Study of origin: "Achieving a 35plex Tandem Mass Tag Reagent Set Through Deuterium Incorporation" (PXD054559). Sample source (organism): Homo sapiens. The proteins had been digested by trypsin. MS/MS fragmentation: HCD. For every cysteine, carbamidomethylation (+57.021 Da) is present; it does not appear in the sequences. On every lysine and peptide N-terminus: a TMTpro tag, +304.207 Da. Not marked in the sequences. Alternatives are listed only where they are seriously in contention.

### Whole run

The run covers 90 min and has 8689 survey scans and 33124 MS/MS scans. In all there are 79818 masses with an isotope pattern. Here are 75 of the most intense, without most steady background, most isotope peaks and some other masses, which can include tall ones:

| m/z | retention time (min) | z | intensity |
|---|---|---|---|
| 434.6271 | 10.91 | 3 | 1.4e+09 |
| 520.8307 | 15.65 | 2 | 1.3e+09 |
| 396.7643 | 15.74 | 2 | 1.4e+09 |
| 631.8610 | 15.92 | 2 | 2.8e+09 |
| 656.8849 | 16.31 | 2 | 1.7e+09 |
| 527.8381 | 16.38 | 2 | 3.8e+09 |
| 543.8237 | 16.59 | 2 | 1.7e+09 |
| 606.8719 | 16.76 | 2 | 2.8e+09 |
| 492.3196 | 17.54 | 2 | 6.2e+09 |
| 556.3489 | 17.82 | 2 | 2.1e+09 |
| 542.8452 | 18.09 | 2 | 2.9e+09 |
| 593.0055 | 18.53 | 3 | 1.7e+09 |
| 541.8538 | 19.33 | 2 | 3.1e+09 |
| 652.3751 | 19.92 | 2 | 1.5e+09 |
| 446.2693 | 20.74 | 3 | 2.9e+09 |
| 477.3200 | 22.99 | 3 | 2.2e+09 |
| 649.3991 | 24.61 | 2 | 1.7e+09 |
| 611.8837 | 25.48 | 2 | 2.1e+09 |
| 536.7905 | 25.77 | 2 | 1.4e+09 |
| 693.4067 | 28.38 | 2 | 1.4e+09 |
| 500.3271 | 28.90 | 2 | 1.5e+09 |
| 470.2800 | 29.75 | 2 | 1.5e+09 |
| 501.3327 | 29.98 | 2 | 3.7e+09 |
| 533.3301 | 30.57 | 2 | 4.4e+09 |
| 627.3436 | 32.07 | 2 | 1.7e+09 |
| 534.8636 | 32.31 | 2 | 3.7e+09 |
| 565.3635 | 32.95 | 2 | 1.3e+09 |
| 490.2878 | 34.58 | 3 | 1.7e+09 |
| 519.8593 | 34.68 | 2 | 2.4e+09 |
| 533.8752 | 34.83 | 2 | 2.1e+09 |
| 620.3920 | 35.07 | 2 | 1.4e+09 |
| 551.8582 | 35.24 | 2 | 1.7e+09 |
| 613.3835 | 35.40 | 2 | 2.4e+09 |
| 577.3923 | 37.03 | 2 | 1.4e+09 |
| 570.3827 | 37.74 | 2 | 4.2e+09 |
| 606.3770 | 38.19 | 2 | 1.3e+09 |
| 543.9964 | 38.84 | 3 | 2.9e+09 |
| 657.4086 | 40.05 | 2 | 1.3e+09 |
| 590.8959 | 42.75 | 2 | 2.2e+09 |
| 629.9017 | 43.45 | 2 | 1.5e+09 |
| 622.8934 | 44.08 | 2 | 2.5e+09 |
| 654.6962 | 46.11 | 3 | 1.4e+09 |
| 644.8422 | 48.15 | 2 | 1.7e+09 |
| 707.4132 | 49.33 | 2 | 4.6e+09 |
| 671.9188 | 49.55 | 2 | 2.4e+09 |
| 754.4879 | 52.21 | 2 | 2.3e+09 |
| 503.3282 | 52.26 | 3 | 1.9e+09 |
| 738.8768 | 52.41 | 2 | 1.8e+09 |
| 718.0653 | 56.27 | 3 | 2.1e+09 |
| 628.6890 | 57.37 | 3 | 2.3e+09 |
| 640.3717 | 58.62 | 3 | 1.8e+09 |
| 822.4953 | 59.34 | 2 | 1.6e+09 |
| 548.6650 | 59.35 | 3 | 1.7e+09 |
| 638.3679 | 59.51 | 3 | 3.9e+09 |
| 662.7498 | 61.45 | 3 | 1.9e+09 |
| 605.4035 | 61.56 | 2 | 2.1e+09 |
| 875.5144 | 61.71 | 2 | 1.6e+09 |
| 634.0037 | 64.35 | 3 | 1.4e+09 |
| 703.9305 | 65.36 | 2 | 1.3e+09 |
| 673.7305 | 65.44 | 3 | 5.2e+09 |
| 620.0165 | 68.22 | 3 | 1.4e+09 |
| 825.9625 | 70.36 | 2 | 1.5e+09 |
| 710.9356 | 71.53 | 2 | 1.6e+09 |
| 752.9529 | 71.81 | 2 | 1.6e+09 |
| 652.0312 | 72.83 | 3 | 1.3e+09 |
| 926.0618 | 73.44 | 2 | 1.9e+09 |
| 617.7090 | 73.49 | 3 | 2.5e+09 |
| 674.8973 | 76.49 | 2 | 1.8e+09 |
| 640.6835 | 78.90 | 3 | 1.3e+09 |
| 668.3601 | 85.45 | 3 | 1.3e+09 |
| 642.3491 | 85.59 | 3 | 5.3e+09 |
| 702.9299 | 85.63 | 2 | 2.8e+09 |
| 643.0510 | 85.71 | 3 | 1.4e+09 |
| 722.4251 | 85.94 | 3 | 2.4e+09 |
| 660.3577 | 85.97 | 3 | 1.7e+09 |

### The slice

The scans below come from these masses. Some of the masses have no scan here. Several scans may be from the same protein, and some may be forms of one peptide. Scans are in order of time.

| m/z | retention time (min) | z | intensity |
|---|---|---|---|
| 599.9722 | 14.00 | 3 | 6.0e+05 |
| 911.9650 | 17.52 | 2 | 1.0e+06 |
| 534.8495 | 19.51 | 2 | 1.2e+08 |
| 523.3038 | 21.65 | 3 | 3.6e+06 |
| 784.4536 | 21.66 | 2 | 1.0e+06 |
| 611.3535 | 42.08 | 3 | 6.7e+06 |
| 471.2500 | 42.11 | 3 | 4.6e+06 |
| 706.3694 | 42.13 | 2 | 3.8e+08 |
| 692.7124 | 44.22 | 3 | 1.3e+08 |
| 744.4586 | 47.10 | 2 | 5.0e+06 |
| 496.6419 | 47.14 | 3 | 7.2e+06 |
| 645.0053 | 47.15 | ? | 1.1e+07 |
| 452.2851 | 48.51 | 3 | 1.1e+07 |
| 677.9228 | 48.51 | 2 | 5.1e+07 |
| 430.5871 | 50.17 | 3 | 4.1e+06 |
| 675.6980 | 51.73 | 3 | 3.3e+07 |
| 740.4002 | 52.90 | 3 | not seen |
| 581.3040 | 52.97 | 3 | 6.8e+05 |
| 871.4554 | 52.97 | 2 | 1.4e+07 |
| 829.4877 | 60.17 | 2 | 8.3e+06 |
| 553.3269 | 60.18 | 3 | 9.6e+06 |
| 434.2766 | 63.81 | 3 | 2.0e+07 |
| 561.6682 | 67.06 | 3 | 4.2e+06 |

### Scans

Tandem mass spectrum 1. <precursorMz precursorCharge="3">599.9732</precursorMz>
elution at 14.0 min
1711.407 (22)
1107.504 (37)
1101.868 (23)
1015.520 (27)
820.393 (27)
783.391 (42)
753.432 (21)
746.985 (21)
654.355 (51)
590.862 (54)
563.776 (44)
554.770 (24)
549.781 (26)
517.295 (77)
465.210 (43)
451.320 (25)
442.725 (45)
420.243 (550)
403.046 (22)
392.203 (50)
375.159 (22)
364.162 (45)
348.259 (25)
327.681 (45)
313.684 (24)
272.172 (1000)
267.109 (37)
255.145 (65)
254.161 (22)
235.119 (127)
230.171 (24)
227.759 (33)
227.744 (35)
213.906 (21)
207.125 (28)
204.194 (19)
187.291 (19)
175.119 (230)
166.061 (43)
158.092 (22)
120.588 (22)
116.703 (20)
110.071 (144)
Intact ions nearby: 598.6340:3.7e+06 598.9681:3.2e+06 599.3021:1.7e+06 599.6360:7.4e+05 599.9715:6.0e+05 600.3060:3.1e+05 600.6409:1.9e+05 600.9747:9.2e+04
Peptide matches:
- DPHETQNLATDPR - almost certain
From: N-sulphoglucosamine sulphohydrolase (SGSH, P51688)
Identified fragments: 272.172 is y2, 420.243 is b1, 175.119 is y1, 110.071 is imm H, 235.119 is internal PH, 517.295 is b2, 255.145 is y2-NH3, 654.355 is b3, 392.203 is b4++, 364.162 is internal PHE, 327.681 is b3++, 442.725 is b5++, 563.776 is b7++, 465.210 is internal PHET, 783.391 is b4, 267.109 is internal HE, 207.125 is internal PH-CO, 1015.520 is y9, 554.770 is b7-H2O++, 254.161 is y2-H2O, 158.092 is y1-NH3

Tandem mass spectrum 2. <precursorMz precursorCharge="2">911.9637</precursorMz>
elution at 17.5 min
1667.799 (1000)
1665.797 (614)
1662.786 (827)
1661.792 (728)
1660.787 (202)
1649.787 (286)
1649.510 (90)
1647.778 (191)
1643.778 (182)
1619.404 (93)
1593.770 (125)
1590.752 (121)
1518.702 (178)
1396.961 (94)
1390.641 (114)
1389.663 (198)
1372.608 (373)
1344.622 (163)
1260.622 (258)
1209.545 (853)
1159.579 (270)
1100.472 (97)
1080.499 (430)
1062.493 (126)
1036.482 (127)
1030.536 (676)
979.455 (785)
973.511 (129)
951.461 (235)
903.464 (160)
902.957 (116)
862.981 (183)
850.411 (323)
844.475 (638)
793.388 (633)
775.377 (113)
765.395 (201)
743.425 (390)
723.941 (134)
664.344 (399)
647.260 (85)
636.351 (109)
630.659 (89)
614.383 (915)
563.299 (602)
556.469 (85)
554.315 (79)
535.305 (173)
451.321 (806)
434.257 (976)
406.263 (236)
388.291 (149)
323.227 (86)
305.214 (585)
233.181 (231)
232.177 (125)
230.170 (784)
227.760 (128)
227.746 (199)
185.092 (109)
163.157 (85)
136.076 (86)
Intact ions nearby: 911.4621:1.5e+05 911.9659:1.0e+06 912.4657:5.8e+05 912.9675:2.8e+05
Peptide matches:
- EETEGETEYK - almost certain
From: Corepressor interacting with RBPJ 1 (CIR1, Q86X95)
Identified fragments: 434.257 is b1, 614.383 is y2, 1209.545 is b8, 451.321 is y1, 979.455 is b6, 1030.536 is y6, 844.475 is y4, 793.388 is b4, 563.299 is b2, 305.214 is intact tag, 1080.499 is b7, 664.344 is b3, 743.425 is y3, 1372.608 is b9, 850.411 is b5, 1159.579 is y7, 1260.622 is y8, 406.263 is a1, 951.461 is a6, 765.395 is a4, 1389.663 is y9, 535.305 is a2, 903.464 is p-H2O++ isotope, 973.511 is y5, 1062.493 is b7-H2O, 902.957 is p-H2O++, 775.377 is b4-H2O, 636.351 is a3, 136.076 is imm Y

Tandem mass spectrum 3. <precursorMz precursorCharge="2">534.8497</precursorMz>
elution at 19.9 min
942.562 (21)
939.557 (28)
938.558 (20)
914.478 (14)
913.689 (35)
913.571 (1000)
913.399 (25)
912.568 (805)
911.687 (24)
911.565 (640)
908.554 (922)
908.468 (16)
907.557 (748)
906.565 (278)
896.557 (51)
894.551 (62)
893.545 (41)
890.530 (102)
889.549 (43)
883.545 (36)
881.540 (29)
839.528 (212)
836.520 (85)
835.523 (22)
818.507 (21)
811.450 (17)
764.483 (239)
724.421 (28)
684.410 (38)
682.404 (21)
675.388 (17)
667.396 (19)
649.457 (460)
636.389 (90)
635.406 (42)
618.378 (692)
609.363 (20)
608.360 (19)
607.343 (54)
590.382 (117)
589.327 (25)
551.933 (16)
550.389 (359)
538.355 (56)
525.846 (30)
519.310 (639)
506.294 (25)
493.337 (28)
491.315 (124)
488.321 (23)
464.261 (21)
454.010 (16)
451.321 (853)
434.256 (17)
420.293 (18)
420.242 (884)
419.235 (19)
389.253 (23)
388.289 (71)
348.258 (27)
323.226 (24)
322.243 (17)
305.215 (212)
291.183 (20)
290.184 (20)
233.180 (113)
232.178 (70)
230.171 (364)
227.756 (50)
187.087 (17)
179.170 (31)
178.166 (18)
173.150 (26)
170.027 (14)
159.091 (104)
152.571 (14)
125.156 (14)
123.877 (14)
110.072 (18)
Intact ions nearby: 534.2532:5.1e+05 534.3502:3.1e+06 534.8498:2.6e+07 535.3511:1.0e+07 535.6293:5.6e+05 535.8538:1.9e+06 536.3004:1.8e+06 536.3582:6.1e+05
Peptide matches: not identified

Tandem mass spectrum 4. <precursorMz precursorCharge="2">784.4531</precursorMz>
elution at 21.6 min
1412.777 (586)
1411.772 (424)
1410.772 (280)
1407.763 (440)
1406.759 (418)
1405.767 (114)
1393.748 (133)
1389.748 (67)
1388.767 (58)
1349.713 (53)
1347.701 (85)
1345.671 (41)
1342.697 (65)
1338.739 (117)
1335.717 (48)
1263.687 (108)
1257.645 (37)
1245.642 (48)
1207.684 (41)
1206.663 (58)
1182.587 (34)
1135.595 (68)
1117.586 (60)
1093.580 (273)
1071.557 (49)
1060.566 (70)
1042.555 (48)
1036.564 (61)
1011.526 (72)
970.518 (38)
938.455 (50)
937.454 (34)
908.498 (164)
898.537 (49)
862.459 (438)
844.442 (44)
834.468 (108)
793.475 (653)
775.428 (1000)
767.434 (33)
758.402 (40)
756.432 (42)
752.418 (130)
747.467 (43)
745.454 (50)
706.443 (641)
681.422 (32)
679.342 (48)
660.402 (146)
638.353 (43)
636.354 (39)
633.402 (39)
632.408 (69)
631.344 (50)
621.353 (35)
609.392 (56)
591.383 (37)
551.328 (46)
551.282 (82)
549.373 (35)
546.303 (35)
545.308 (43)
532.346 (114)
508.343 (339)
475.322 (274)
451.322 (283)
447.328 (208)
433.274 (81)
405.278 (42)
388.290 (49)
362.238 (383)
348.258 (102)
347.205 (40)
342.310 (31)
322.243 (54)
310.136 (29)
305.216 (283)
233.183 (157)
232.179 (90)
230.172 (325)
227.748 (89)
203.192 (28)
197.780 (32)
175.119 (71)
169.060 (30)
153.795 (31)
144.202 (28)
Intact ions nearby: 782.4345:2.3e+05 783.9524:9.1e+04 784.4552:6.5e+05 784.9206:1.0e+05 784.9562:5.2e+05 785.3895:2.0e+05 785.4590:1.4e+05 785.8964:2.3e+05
Peptide matches:
- GIGQDSPTGK - almost certain
From: Heat shock 70 kDa protein 14 (HSPA14, Q0VDF9)
Identified fragments: 775.428 is b5, 793.475 is y5, 706.443 is y4, 862.459 is b6, 362.238 is b1, 508.343 is y2, 451.322 is y1, 305.216 is intact tag, 475.322 is b2, 1093.580 is y8, 447.328 is a2, 908.498 is y6, 660.402 is b4, 532.346 is b3, 834.468 is a6, 1060.566 is b8, 632.408 is a4, 1036.564 is y7, 1117.586 is b9, 1206.663 is y9, 609.392 is y3, 1042.555 is b8-H2O, 844.442 is b6-H2O, 758.402 is b5-NH3, 591.383 is y3-H2O

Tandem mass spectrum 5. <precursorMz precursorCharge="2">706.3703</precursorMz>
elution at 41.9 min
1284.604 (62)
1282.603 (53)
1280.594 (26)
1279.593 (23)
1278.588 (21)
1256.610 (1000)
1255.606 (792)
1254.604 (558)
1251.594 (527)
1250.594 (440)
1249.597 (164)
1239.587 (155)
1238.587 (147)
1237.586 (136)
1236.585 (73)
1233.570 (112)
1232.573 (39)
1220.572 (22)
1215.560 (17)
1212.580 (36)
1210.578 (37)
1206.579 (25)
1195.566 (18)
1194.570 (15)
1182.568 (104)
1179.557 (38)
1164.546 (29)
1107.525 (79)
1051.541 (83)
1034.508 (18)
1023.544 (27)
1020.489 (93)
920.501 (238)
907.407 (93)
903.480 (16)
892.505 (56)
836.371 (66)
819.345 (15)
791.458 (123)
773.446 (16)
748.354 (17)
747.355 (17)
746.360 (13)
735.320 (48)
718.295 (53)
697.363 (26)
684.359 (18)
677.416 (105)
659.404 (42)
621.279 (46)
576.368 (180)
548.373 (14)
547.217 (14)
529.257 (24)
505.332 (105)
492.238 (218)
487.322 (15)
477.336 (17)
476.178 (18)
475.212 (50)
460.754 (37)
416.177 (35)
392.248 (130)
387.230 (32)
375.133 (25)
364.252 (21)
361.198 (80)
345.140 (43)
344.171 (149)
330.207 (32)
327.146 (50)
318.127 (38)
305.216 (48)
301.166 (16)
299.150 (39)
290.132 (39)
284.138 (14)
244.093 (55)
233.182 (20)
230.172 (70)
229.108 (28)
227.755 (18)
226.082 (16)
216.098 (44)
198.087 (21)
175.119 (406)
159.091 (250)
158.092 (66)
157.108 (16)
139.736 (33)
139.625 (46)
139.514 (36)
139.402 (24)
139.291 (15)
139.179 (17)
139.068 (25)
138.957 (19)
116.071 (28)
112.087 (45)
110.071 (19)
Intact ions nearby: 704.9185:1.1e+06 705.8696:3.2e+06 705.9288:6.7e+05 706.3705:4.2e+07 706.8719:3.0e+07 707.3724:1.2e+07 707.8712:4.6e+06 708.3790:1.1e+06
Peptide matches:
- SLATNEMWR - almost certain
From: Single-stranded DNA-binding protein, mitochondrial (SSBP1, Q04837)
Identified fragments: 175.119 is y1, 159.091 is imm W, 920.501 is b6, 492.238 is y3, 576.368 is b3, 344.171 is y2-NH3, 392.248 is b1, 791.458 is b5, 677.416 is b4, 505.332 is b2, 1020.489 is y8, 907.407 is y7, 1051.541 is b7, 361.198 is y2, 158.092 is y1-NH3, 836.371 is y6, 892.505 is a6, 718.295 is y5-NH3, 475.212 is y3-NH3, 305.216 is intact tag, 735.320 is y5, 621.279 is y4, 112.087 is imm R-NH3, 345.140 is internal TNE, 659.404 is b4-H2O, 416.177 is internal ATNE, 1023.544 is a7, 697.363 is p-H2O++, 375.133 is internal NEM, 364.252 is a1, 476.178 is internal TNEM, 1034.508 is b7-NH3, 477.336 is a2, 773.446 is b5-H2O, 157.108 is y1-H2O, 903.480 is b6-NH3, 819.345 is y6-NH3, 487.322 is b2-H2O, 548.373 is a3

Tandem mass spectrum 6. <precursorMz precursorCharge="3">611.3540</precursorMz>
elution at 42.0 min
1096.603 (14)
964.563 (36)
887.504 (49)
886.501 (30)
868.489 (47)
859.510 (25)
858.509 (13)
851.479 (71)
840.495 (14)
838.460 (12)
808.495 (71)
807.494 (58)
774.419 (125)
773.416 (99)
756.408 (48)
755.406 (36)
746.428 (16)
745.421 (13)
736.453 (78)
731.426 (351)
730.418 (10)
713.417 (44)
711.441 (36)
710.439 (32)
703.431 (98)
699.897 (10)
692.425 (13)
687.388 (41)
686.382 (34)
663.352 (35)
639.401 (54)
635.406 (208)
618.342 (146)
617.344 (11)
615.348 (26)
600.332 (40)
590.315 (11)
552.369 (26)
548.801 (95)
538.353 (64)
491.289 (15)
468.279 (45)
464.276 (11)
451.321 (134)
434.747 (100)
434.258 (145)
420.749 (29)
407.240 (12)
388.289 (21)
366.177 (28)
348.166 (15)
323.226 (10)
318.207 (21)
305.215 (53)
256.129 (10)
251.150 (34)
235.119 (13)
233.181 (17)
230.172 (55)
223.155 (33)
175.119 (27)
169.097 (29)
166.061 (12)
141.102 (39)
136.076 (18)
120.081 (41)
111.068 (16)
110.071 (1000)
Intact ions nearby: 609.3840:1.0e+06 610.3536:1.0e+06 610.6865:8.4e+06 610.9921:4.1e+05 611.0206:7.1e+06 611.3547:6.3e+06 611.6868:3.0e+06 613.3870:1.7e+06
Peptide matches:
- EPSLHLDTPSK - almost certain
From: DNA topoisomerase 2-binding protein 1 (TOPBP1, Q92547)
Identified fragments: 110.071 is imm H, 731.426 is b4, 635.406 is y3, 618.342 is b3, 434.258 is b1, 451.321 is y1, 434.747 is b5++, 703.431 is a4, 548.801 is b7++, 736.453 is y4, 851.479 is y5, 538.353 is y2, 305.215 is intact tag, 868.489 is b5, 713.417 is b4-H2O, 600.332 is b3-H2O, 964.563 is y6, 663.352 is internal PSLHLD, 251.150 is internal LH, 223.155 is internal LH-CO, 366.177 is internal HLD, 318.207 is y3++, 491.289 is b6++, 840.495 is a5, 1096.603 is b7, 590.315 is b8-H2O++, 699.897 is y10++

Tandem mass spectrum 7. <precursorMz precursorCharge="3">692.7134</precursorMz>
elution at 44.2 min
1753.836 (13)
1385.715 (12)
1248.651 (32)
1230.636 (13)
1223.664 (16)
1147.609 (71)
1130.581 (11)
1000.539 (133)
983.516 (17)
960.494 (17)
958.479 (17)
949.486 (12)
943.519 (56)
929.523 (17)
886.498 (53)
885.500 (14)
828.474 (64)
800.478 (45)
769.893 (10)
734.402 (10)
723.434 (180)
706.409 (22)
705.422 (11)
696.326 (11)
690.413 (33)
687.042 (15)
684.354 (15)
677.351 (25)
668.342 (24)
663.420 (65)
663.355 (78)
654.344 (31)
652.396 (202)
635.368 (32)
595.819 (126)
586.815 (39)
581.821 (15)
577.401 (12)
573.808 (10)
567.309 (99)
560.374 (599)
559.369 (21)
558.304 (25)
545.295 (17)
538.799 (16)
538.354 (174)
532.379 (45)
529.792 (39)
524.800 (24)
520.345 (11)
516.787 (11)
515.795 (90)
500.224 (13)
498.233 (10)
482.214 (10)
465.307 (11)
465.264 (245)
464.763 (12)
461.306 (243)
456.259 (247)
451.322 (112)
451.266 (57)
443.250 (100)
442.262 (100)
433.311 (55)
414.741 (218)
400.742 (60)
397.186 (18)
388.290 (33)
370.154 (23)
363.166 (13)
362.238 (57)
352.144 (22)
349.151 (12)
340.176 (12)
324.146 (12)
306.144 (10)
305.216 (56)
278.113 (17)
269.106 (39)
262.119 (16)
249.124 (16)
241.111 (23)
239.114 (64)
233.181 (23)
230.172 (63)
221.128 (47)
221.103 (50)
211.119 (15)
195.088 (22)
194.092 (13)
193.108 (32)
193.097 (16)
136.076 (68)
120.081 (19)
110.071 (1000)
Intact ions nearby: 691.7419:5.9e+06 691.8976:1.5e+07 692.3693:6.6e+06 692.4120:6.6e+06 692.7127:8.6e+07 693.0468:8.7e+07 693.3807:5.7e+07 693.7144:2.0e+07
Peptide matches:
- GVVMHTFGGYANSK - almost certain
From: WD repeat-containing protein 82 (WDR82, Q6UXN9)
Identified fragments: 110.071 is imm H, 560.374 is b3, 456.259 is b6-H2O++, 465.264 is b6++, 461.306 is b2, 414.741 is b5++, 652.396 is y3, 723.434 is y4, 538.354 is y2, 1000.539 is y7, 595.819 is b9++, 451.322 is y1, 567.309 is b8++, 1147.609 is y8, 136.076 is imm Y, 828.474 is b5, 239.114 is internal HT, 362.238 is b1, 305.216 is intact tag, 943.519 is y6, 433.311 is a2, 886.498 is y5, 221.103 is internal HT-H2O, 221.128 is internal TF-CO, 532.379 is a3, 800.478 is a5, 529.792 is b7-H2O++, 269.106 is internal MH, 586.815 is b9-H2O++, 635.368 is y3-NH3, 1248.651 is y9, 677.351 is b10++, 558.304 is b8-H2O++, 668.342 is b10-H2O++, 370.154 is internal MHT, 241.111 is internal MH-CO, 706.409 is y4-NH3, 352.144 is internal MHT-H2O, 120.081 is imm F, 929.523 is b6, 278.113 is internal GGY, 983.516 is y7-NH3, 538.799 is b7++, 249.124 is internal TF, 262.119 is internal FGG, 684.354 is y10-H2O++, 211.119 is internal HT-CO, 687.042 is p-NH3+++, 363.166 is internal TFGG, 1230.636 is y9-H2O, 1385.715 is y10, 349.151 is internal YAN, 1130.581 is y8-NH3, 520.345 is y2-H2O, 705.422 is y4-H2O, 306.144 is internal TFG, 769.893 is b12++

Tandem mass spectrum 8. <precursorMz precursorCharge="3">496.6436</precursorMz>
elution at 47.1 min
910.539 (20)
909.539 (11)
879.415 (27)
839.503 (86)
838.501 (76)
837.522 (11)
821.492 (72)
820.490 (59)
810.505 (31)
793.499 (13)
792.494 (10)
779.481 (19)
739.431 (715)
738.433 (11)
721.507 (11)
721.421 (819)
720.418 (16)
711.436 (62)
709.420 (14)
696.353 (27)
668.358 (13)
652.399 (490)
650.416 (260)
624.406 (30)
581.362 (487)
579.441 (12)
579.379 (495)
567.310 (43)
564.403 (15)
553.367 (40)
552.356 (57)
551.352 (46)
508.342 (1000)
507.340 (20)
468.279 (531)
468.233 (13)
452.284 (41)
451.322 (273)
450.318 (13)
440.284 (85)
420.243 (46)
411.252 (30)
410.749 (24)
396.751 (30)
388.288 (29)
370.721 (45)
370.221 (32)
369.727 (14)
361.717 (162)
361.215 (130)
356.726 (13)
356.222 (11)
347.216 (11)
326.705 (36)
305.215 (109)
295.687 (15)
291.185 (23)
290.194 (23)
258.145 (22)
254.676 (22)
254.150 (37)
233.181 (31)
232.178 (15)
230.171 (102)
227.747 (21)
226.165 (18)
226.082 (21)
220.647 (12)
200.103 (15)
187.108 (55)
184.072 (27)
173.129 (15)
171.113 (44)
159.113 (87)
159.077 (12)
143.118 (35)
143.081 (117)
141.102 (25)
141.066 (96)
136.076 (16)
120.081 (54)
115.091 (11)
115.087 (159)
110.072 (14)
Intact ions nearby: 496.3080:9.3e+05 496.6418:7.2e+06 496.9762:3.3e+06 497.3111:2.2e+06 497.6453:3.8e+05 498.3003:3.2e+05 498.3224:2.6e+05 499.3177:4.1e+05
Peptide matches:
- YLASVAAGK - almost certain
From: DNA topoisomerase 2-binding protein 1 (TOPBP1, Q92547)
Identified fragments: 508.342 is y2, 721.421 is b4-H2O, 739.431 is b4, 468.279 is b1, 579.379 is y3, 652.399 is b3, 581.362 is b2, 451.322 is y1, 650.416 is y4, 115.087 is internal AA-CO, 143.081 is internal AA, 305.215 is intact tag, 141.066 is internal AS-H2O, 159.113 is internal SV-CO, 440.284 is a1, 838.501 is b5, 711.436 is a4, 820.490 is b5-H2O, 187.108 is internal SV, 171.113 is internal VA, 553.367 is a2, 143.118 is internal VA-CO, 810.505 is a5, 624.406 is a3, 290.194 is y3++, 254.676 is y2++, 258.145 is internal ASV, 226.165 is y1++, 136.076 is imm Y, 200.103 is internal AAG, 159.077 is internal AS, 909.539 is b6

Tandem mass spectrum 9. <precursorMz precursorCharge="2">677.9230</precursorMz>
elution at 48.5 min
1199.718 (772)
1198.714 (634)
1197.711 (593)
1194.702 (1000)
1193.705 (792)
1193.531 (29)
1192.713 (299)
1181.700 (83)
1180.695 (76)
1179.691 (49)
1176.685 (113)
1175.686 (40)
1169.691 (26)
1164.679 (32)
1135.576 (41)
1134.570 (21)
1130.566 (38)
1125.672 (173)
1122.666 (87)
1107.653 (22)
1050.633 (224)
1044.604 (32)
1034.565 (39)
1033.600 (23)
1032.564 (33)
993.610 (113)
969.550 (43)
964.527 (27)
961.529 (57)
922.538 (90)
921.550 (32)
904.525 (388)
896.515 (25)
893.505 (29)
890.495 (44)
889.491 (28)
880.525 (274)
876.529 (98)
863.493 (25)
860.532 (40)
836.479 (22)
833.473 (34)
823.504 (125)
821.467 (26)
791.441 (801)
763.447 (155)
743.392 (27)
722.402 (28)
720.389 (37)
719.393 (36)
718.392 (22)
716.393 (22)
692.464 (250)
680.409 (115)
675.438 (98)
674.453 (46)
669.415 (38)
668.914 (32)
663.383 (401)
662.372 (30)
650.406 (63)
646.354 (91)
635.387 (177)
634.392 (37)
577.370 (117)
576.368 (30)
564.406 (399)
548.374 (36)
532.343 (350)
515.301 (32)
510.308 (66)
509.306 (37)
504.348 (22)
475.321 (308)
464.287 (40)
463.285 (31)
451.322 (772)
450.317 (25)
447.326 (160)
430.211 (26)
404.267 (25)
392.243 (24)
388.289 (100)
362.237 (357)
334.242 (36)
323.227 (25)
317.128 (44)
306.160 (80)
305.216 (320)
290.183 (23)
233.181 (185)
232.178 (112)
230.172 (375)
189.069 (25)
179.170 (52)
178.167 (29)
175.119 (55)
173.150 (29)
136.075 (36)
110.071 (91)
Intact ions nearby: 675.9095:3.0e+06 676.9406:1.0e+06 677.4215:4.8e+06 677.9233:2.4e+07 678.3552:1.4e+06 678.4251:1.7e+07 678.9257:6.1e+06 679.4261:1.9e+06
Peptide matches:
- GLGMQLK - almost certain
From: Cell death regulator Aven (AVEN, Q9NQS1)
Identified fragments: 791.441 is b5, 451.322 is y1, 663.383 is b4, 564.406 is y2, 904.525 is b6, 362.237 is b1, 532.343 is b3, 305.216 is intact tag, 475.321 is b2, 880.525 is y5, 692.464 is y3, 635.387 is a4, 447.326 is a2, 763.447 is a5, 823.504 is y4, 993.610 is y6, 675.438 is y3-NH3, 876.529 is a6, 674.453 is y3-H2O, 317.128 is internal GMQ, 669.415 is p-NH3++, 334.242 is a1, 668.914 is p-H2O++, 430.211 is internal LGMQ, 863.493 is y5-NH3, 504.348 is a3

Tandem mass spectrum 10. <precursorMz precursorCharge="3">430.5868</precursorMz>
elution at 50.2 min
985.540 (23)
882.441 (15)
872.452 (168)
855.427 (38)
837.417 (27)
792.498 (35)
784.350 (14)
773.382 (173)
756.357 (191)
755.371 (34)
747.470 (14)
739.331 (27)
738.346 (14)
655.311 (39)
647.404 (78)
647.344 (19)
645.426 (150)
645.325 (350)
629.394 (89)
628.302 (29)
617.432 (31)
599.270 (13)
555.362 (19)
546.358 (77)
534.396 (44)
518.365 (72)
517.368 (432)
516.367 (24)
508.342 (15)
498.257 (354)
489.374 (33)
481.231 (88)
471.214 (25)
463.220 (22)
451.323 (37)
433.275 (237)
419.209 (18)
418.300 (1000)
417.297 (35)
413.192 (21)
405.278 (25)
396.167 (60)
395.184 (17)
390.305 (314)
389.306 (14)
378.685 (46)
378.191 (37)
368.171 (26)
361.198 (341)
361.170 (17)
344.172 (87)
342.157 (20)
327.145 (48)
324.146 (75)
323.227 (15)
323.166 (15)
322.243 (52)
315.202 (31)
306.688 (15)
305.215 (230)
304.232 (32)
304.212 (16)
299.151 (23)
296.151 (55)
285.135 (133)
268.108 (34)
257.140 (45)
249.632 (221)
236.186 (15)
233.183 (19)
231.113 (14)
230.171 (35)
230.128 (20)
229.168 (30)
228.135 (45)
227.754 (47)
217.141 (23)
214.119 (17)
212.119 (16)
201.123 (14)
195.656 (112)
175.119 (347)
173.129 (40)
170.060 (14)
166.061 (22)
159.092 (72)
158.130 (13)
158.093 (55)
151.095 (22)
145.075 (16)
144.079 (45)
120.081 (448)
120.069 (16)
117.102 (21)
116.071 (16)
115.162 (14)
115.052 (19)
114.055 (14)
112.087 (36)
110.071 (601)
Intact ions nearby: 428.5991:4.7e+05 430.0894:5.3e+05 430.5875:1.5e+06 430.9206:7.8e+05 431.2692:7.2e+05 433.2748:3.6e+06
Peptide matches:
- IVQFHWR - almost certain
From: FMR1-interacting protein NUFIP1 (NUFIP1, Q9UHK0)
Identified fragments: 418.300 is b1, 110.071 is imm H, 120.081 is imm F, 517.368 is b2, 498.257 is y3, 645.325 is y4, 175.119 is y1, 361.198 is y2, 390.305 is a1, 305.215 is intact tag, 249.632 is y3++, 756.357 is y5-NH3, 773.382 is y5, 872.452 is y6, 645.426 is b3, 285.135 is internal FH, 481.231 is y3-NH3, 344.172 is y2-NH3, 324.146 is internal HW, 159.092 is imm W, 158.093 is y1-NH3, 296.151 is internal HW-CO, 378.685 is y5-NH3++, 228.135 is internal VQ, 257.140 is internal FH-CO, 855.427 is y6-NH3, 112.087 is imm R-NH3, 792.498 is b4, 489.374 is a2, 617.432 is a3, 628.302 is y4-NH3, 471.214 is internal FHW, 413.192 is internal QFH, 323.166 is y4++, 599.270 is internal QFHW

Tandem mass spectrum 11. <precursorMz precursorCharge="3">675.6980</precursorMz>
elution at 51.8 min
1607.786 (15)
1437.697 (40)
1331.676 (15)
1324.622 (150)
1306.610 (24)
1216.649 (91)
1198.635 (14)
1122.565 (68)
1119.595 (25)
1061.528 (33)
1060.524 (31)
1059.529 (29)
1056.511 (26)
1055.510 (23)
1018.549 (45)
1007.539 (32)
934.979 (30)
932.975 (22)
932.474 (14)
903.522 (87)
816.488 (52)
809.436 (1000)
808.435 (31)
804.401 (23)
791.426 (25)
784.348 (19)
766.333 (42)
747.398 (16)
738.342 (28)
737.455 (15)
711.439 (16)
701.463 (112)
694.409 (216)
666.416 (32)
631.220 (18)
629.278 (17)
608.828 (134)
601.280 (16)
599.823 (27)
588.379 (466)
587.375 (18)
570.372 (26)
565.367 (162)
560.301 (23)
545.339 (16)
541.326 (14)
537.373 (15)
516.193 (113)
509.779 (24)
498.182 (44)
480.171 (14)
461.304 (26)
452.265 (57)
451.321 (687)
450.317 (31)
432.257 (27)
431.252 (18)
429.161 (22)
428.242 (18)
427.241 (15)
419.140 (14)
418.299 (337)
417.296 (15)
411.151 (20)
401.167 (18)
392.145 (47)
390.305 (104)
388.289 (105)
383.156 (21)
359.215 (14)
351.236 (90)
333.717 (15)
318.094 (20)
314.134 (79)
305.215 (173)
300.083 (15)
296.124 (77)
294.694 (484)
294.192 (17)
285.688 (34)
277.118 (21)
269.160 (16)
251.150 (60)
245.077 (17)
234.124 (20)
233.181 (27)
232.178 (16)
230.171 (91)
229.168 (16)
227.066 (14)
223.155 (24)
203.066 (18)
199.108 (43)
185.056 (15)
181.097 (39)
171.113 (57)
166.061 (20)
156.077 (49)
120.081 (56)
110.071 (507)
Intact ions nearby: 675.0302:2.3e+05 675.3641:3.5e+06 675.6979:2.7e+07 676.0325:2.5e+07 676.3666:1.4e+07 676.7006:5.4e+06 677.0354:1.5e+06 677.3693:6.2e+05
Peptide matches:
- IFEDPTDSDLHK - almost certain
From: Ras GTPase-activating protein nGAP (RASAL2, Q9UJF2)
Identified fragments: 809.436 is b4, 451.321 is y1, 110.071 is imm H, 294.694 is y2++, 588.379 is y2, 418.299 is b1, 694.409 is b3, 305.215 is intact tag, 565.367 is b2, 1324.622 is b9, 608.828 is y8++, 516.193 is internal PTDSD, 701.463 is y3, 390.305 is a1, 1216.649 is y8, 351.236 is y3++, 903.522 is y5, 314.134 is internal DPT, 296.124 is internal DPT-H2O, 1122.565 is b7, 251.150 is internal LH, 171.113 is internal PT-CO, 452.265 is y5++, 120.081 is imm F, 816.488 is y4, 392.145 is internal FED, 1018.549 is y6, 199.108 is internal PT, 1437.697 is b10, 181.097 is internal PT-H2O, 666.416 is a3, 1007.539 is b6, 599.823 is y8-H2O++, 570.372 is y2-H2O, 791.426 is b4-H2O, 1119.595 is y7, 509.779 is y6++, 223.155 is internal LH-CO, 1306.610 is b9-H2O, 560.301 is y7++, 804.401 is y11++, 429.161 is internal DPTD, 277.118 is internal FE, 318.094 is internal DSD, 203.066 is internal DS, 401.167 is internal PTDS, 629.278 is internal PTDSDL, 245.077 is internal ED, 537.373 is a2, 1607.786 is y11, 185.056 is internal DS-H2O, 300.083 is internal DSD-H2O, 1331.676 is y9, 419.140 is internal TDSD, 227.066 is internal ED-H2O, 1198.635 is y8-H2O

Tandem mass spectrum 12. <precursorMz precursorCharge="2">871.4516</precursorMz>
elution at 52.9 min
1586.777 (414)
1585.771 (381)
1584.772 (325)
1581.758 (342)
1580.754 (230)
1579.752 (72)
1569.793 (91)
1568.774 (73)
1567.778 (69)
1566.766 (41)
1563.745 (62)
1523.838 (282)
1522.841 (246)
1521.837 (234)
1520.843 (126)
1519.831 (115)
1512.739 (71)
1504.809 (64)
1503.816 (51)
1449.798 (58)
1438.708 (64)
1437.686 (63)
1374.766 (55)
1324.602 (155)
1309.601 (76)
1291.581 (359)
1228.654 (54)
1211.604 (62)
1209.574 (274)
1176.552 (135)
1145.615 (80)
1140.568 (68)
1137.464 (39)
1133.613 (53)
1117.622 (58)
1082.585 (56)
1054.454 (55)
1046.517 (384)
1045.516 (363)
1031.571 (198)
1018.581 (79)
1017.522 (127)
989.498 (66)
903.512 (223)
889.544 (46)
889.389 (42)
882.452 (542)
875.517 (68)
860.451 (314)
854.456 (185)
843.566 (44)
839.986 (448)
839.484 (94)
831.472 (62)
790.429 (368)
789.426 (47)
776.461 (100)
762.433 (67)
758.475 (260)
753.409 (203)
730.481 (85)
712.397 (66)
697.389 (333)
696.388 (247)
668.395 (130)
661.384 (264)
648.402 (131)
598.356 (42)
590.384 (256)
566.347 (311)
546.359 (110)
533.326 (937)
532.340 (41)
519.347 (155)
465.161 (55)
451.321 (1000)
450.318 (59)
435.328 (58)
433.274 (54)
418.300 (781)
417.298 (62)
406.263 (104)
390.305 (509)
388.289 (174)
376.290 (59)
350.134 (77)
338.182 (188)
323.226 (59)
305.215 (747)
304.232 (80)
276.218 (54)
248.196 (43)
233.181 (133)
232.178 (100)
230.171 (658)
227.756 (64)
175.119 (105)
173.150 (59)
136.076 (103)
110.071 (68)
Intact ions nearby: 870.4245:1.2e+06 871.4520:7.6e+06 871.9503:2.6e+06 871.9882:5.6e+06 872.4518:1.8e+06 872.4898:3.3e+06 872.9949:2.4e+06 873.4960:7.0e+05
Peptide matches:
- IDYGEYMDK - almost certain
From: Single-stranded DNA-binding protein, mitochondrial (SSBP1, Q04837)
Identified fragments: 451.321 is y1, 533.326 is b2, 418.300 is b1, 305.215 is intact tag, 882.452 is b5, 390.305 is a1, 1046.517 is y6, 1045.516 is b6, 1291.581 is b8, 697.389 is y3, 860.451 is y4, 566.347 is y2, 1209.574 is y7, 696.388 is b3, 753.409 is b4, 854.456 is a5, 1324.602 is y8, 1176.552 is b7, 668.395 is a3, 1017.522 is a6, 136.076 is imm Y, 350.134 is internal YGE, 989.498 is y5, 465.161 is internal DYGE

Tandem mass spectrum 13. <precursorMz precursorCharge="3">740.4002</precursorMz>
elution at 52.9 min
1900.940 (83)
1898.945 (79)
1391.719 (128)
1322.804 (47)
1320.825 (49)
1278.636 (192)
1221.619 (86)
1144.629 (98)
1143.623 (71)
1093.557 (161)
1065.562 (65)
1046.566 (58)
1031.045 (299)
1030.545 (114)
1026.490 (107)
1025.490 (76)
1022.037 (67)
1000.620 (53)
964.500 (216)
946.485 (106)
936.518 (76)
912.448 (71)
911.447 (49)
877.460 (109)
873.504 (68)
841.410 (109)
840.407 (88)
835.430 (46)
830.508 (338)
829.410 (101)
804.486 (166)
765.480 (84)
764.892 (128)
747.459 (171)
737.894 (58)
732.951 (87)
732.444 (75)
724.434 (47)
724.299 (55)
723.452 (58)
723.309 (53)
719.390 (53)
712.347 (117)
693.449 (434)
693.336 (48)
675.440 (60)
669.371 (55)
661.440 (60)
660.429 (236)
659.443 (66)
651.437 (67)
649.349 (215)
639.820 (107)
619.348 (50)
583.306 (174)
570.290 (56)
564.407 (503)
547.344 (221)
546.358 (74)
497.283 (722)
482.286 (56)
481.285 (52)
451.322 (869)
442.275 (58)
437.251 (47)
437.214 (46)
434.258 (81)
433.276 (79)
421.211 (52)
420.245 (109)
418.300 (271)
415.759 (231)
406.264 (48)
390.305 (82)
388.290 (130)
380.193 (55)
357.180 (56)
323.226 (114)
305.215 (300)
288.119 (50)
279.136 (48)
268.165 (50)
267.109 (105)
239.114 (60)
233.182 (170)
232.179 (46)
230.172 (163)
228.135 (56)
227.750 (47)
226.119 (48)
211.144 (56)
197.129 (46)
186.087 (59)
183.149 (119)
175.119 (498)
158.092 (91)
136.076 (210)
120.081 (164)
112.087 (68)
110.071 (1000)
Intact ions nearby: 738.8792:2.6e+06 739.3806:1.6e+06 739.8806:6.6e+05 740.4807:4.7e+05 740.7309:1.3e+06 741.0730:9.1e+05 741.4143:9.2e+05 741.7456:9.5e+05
Peptide matches:
- DYEQANLNMANSIK - highly likely
From: Kinesin-like protein KIF20B (KIF20B, Q96Q89)
Identified fragments: 451.322 is y1, 564.407 is y2, 305.215 is intact tag, 136.076 is imm Y, 583.306 is b2, 712.347 is b3, 420.245 is b1, 840.407 is b4, 765.480 is y4, 1025.490 is b6, 651.437 is y3, 911.447 is b5

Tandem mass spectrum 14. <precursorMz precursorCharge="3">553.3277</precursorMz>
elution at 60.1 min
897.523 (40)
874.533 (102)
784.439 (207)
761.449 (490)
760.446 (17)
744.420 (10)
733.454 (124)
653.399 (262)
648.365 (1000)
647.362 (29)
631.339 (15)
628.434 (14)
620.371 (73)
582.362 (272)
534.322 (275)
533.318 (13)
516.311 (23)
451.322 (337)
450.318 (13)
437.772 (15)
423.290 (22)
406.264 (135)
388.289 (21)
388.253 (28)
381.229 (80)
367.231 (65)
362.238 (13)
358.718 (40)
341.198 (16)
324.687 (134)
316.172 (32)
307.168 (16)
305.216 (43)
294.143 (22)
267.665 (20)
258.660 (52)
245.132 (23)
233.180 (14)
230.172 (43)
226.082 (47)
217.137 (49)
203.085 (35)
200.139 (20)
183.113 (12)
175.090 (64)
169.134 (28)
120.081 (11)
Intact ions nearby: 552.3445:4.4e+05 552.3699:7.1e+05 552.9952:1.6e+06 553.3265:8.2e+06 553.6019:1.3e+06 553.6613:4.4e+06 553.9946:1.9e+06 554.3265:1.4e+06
Peptide matches:
- TQNIIMAMK - almost certain
From: Protein unc-13 homolog B (UNC13B, O14795)
Identified fragments: 648.365 is b3, 761.449 is b4, 451.322 is y1, 534.322 is b2, 582.362 is y2, 653.399 is y3, 784.439 is y4, 406.264 is b1, 733.454 is a4, 874.533 is b5, 620.371 is a3, 175.090 is internal MA-CO, 217.137 is internal IM-CO, 305.216 is intact tag, 897.523 is y5, 203.085 is internal MA, 316.172 is internal IMA, 245.132 is internal IM, 516.311 is b2-H2O, 631.339 is b3-NH3, 744.420 is b4-NH3

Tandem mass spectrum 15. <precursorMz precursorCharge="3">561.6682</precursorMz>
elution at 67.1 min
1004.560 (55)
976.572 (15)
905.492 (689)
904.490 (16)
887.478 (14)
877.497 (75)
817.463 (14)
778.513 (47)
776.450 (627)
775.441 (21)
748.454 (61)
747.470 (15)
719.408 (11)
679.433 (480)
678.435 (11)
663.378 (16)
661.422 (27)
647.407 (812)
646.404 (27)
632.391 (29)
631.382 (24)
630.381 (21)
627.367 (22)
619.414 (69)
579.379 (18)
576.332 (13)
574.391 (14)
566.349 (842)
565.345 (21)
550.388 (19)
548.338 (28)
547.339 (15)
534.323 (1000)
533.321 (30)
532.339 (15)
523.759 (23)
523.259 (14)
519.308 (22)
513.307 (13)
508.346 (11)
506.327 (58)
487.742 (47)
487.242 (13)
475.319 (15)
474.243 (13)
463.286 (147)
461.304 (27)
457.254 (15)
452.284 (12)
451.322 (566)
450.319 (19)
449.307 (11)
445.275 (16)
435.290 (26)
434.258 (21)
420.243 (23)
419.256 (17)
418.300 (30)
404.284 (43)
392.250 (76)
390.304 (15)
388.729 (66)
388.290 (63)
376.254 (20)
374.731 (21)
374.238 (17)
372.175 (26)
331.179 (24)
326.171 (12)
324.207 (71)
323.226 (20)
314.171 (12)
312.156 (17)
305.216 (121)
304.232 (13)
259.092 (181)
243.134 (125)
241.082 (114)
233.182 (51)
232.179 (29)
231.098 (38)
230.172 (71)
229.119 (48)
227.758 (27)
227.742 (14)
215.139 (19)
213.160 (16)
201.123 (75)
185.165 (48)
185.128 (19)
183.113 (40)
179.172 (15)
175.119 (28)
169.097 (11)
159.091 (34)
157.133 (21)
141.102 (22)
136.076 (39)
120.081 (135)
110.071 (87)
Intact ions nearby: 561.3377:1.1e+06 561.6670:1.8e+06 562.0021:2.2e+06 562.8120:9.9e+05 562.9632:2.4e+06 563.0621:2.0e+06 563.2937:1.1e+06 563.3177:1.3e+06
Peptide matches:
- SAALEEVLDK - almost certain
From: Exportin-4 (XPO4, Q9C0E2)
Identified fragments: 534.323 is b3, 566.349 is y2, 647.407 is b4, 905.492 is b6, 776.450 is b5, 451.322 is y1, 679.433 is y3, 259.092 is internal EE, 463.286 is b2, 243.134 is internal LE, 305.216 is intact tag, 241.082 is internal EE-H2O, 392.250 is b1, 201.123 is internal EV-CO, 877.497 is a6, 619.414 is a4, 748.454 is a5, 506.327 is a3, 1004.560 is b7, 185.165 is internal VL-CO, 229.119 is internal EV, 231.098 is internal EE-CO, 548.338 is y2-H2O, 661.422 is y3-H2O, 435.290 is a2, 372.175 is internal LEE, 157.133 is internal AL-CO, 215.139 is internal LE-CO, 185.128 is internal AL, 213.160 is internal VL, 445.275 is b2-H2O, 976.572 is a7, 887.478 is b6-H2O, 314.171 is internal ALE

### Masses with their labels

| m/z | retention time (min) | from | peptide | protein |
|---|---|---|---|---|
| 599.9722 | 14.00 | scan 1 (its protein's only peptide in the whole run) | DPHETQNLATDPR | SGSH (rests on one peptide) |
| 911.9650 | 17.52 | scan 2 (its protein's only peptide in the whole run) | EETEGETEYK | CIR1 (rests on one peptide) |
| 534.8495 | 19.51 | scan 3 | unknown | - |
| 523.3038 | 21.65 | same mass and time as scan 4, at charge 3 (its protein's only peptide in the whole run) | GIGQDSPTGK | HSPA14 (rests on one peptide) |
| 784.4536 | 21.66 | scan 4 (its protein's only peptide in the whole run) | GIGQDSPTGK | HSPA14 (rests on one peptide) |
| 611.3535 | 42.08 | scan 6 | EPSLHLDTPSK | TOPBP1 |
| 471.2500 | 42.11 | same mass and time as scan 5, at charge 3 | SLATNEMWR | SSBP1 |
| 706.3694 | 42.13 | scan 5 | SLATNEMWR | SSBP1 |
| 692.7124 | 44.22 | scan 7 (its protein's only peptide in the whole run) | GVVMHTFGGYANSK | WDR82 (rests on one peptide) |
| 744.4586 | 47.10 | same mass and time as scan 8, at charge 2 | YLASVAAGK | TOPBP1 |
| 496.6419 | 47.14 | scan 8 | YLASVAAGK | TOPBP1 |
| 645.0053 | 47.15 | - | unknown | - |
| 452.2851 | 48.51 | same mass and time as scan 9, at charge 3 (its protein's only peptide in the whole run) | GLGMQLK | AVEN (rests on one peptide) |
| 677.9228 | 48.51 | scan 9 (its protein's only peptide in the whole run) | GLGMQLK | AVEN (rests on one peptide) |
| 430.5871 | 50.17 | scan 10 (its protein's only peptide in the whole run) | IVQFHWR | NUFIP1 (rests on one peptide) |
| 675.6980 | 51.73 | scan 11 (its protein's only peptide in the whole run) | IFEDPTDSDLHK | RASAL2 (rests on one peptide) |
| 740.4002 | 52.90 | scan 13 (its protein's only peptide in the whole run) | DYEQANLNMANSIK | KIF20B (rests on one peptide) |
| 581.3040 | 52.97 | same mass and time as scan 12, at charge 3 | IDYGEYMDK | SSBP1 |
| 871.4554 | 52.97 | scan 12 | IDYGEYMDK | SSBP1 |
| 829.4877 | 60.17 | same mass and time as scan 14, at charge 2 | TQNIIMAMK | UNC13B |
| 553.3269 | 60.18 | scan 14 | TQNIIMAMK | UNC13B |
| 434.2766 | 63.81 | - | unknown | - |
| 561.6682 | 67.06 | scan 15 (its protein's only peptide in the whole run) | SAALEEVLDK | XPO4 (rests on one peptide) |

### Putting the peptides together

- Scans 5 and 12: 2 peptides of Single-stranded DNA-binding protein, mitochondrial (SSBP1, Q04837). These scans cover residues 58-66 and 114-122 of its 148 residues.
- Scans 6 and 8: 2 peptides of DNA topoisomerase 2-binding protein 1 (TOPBP1, Q92547). These scans cover residues 815-825 and 1318-1326 of its 1522 residues.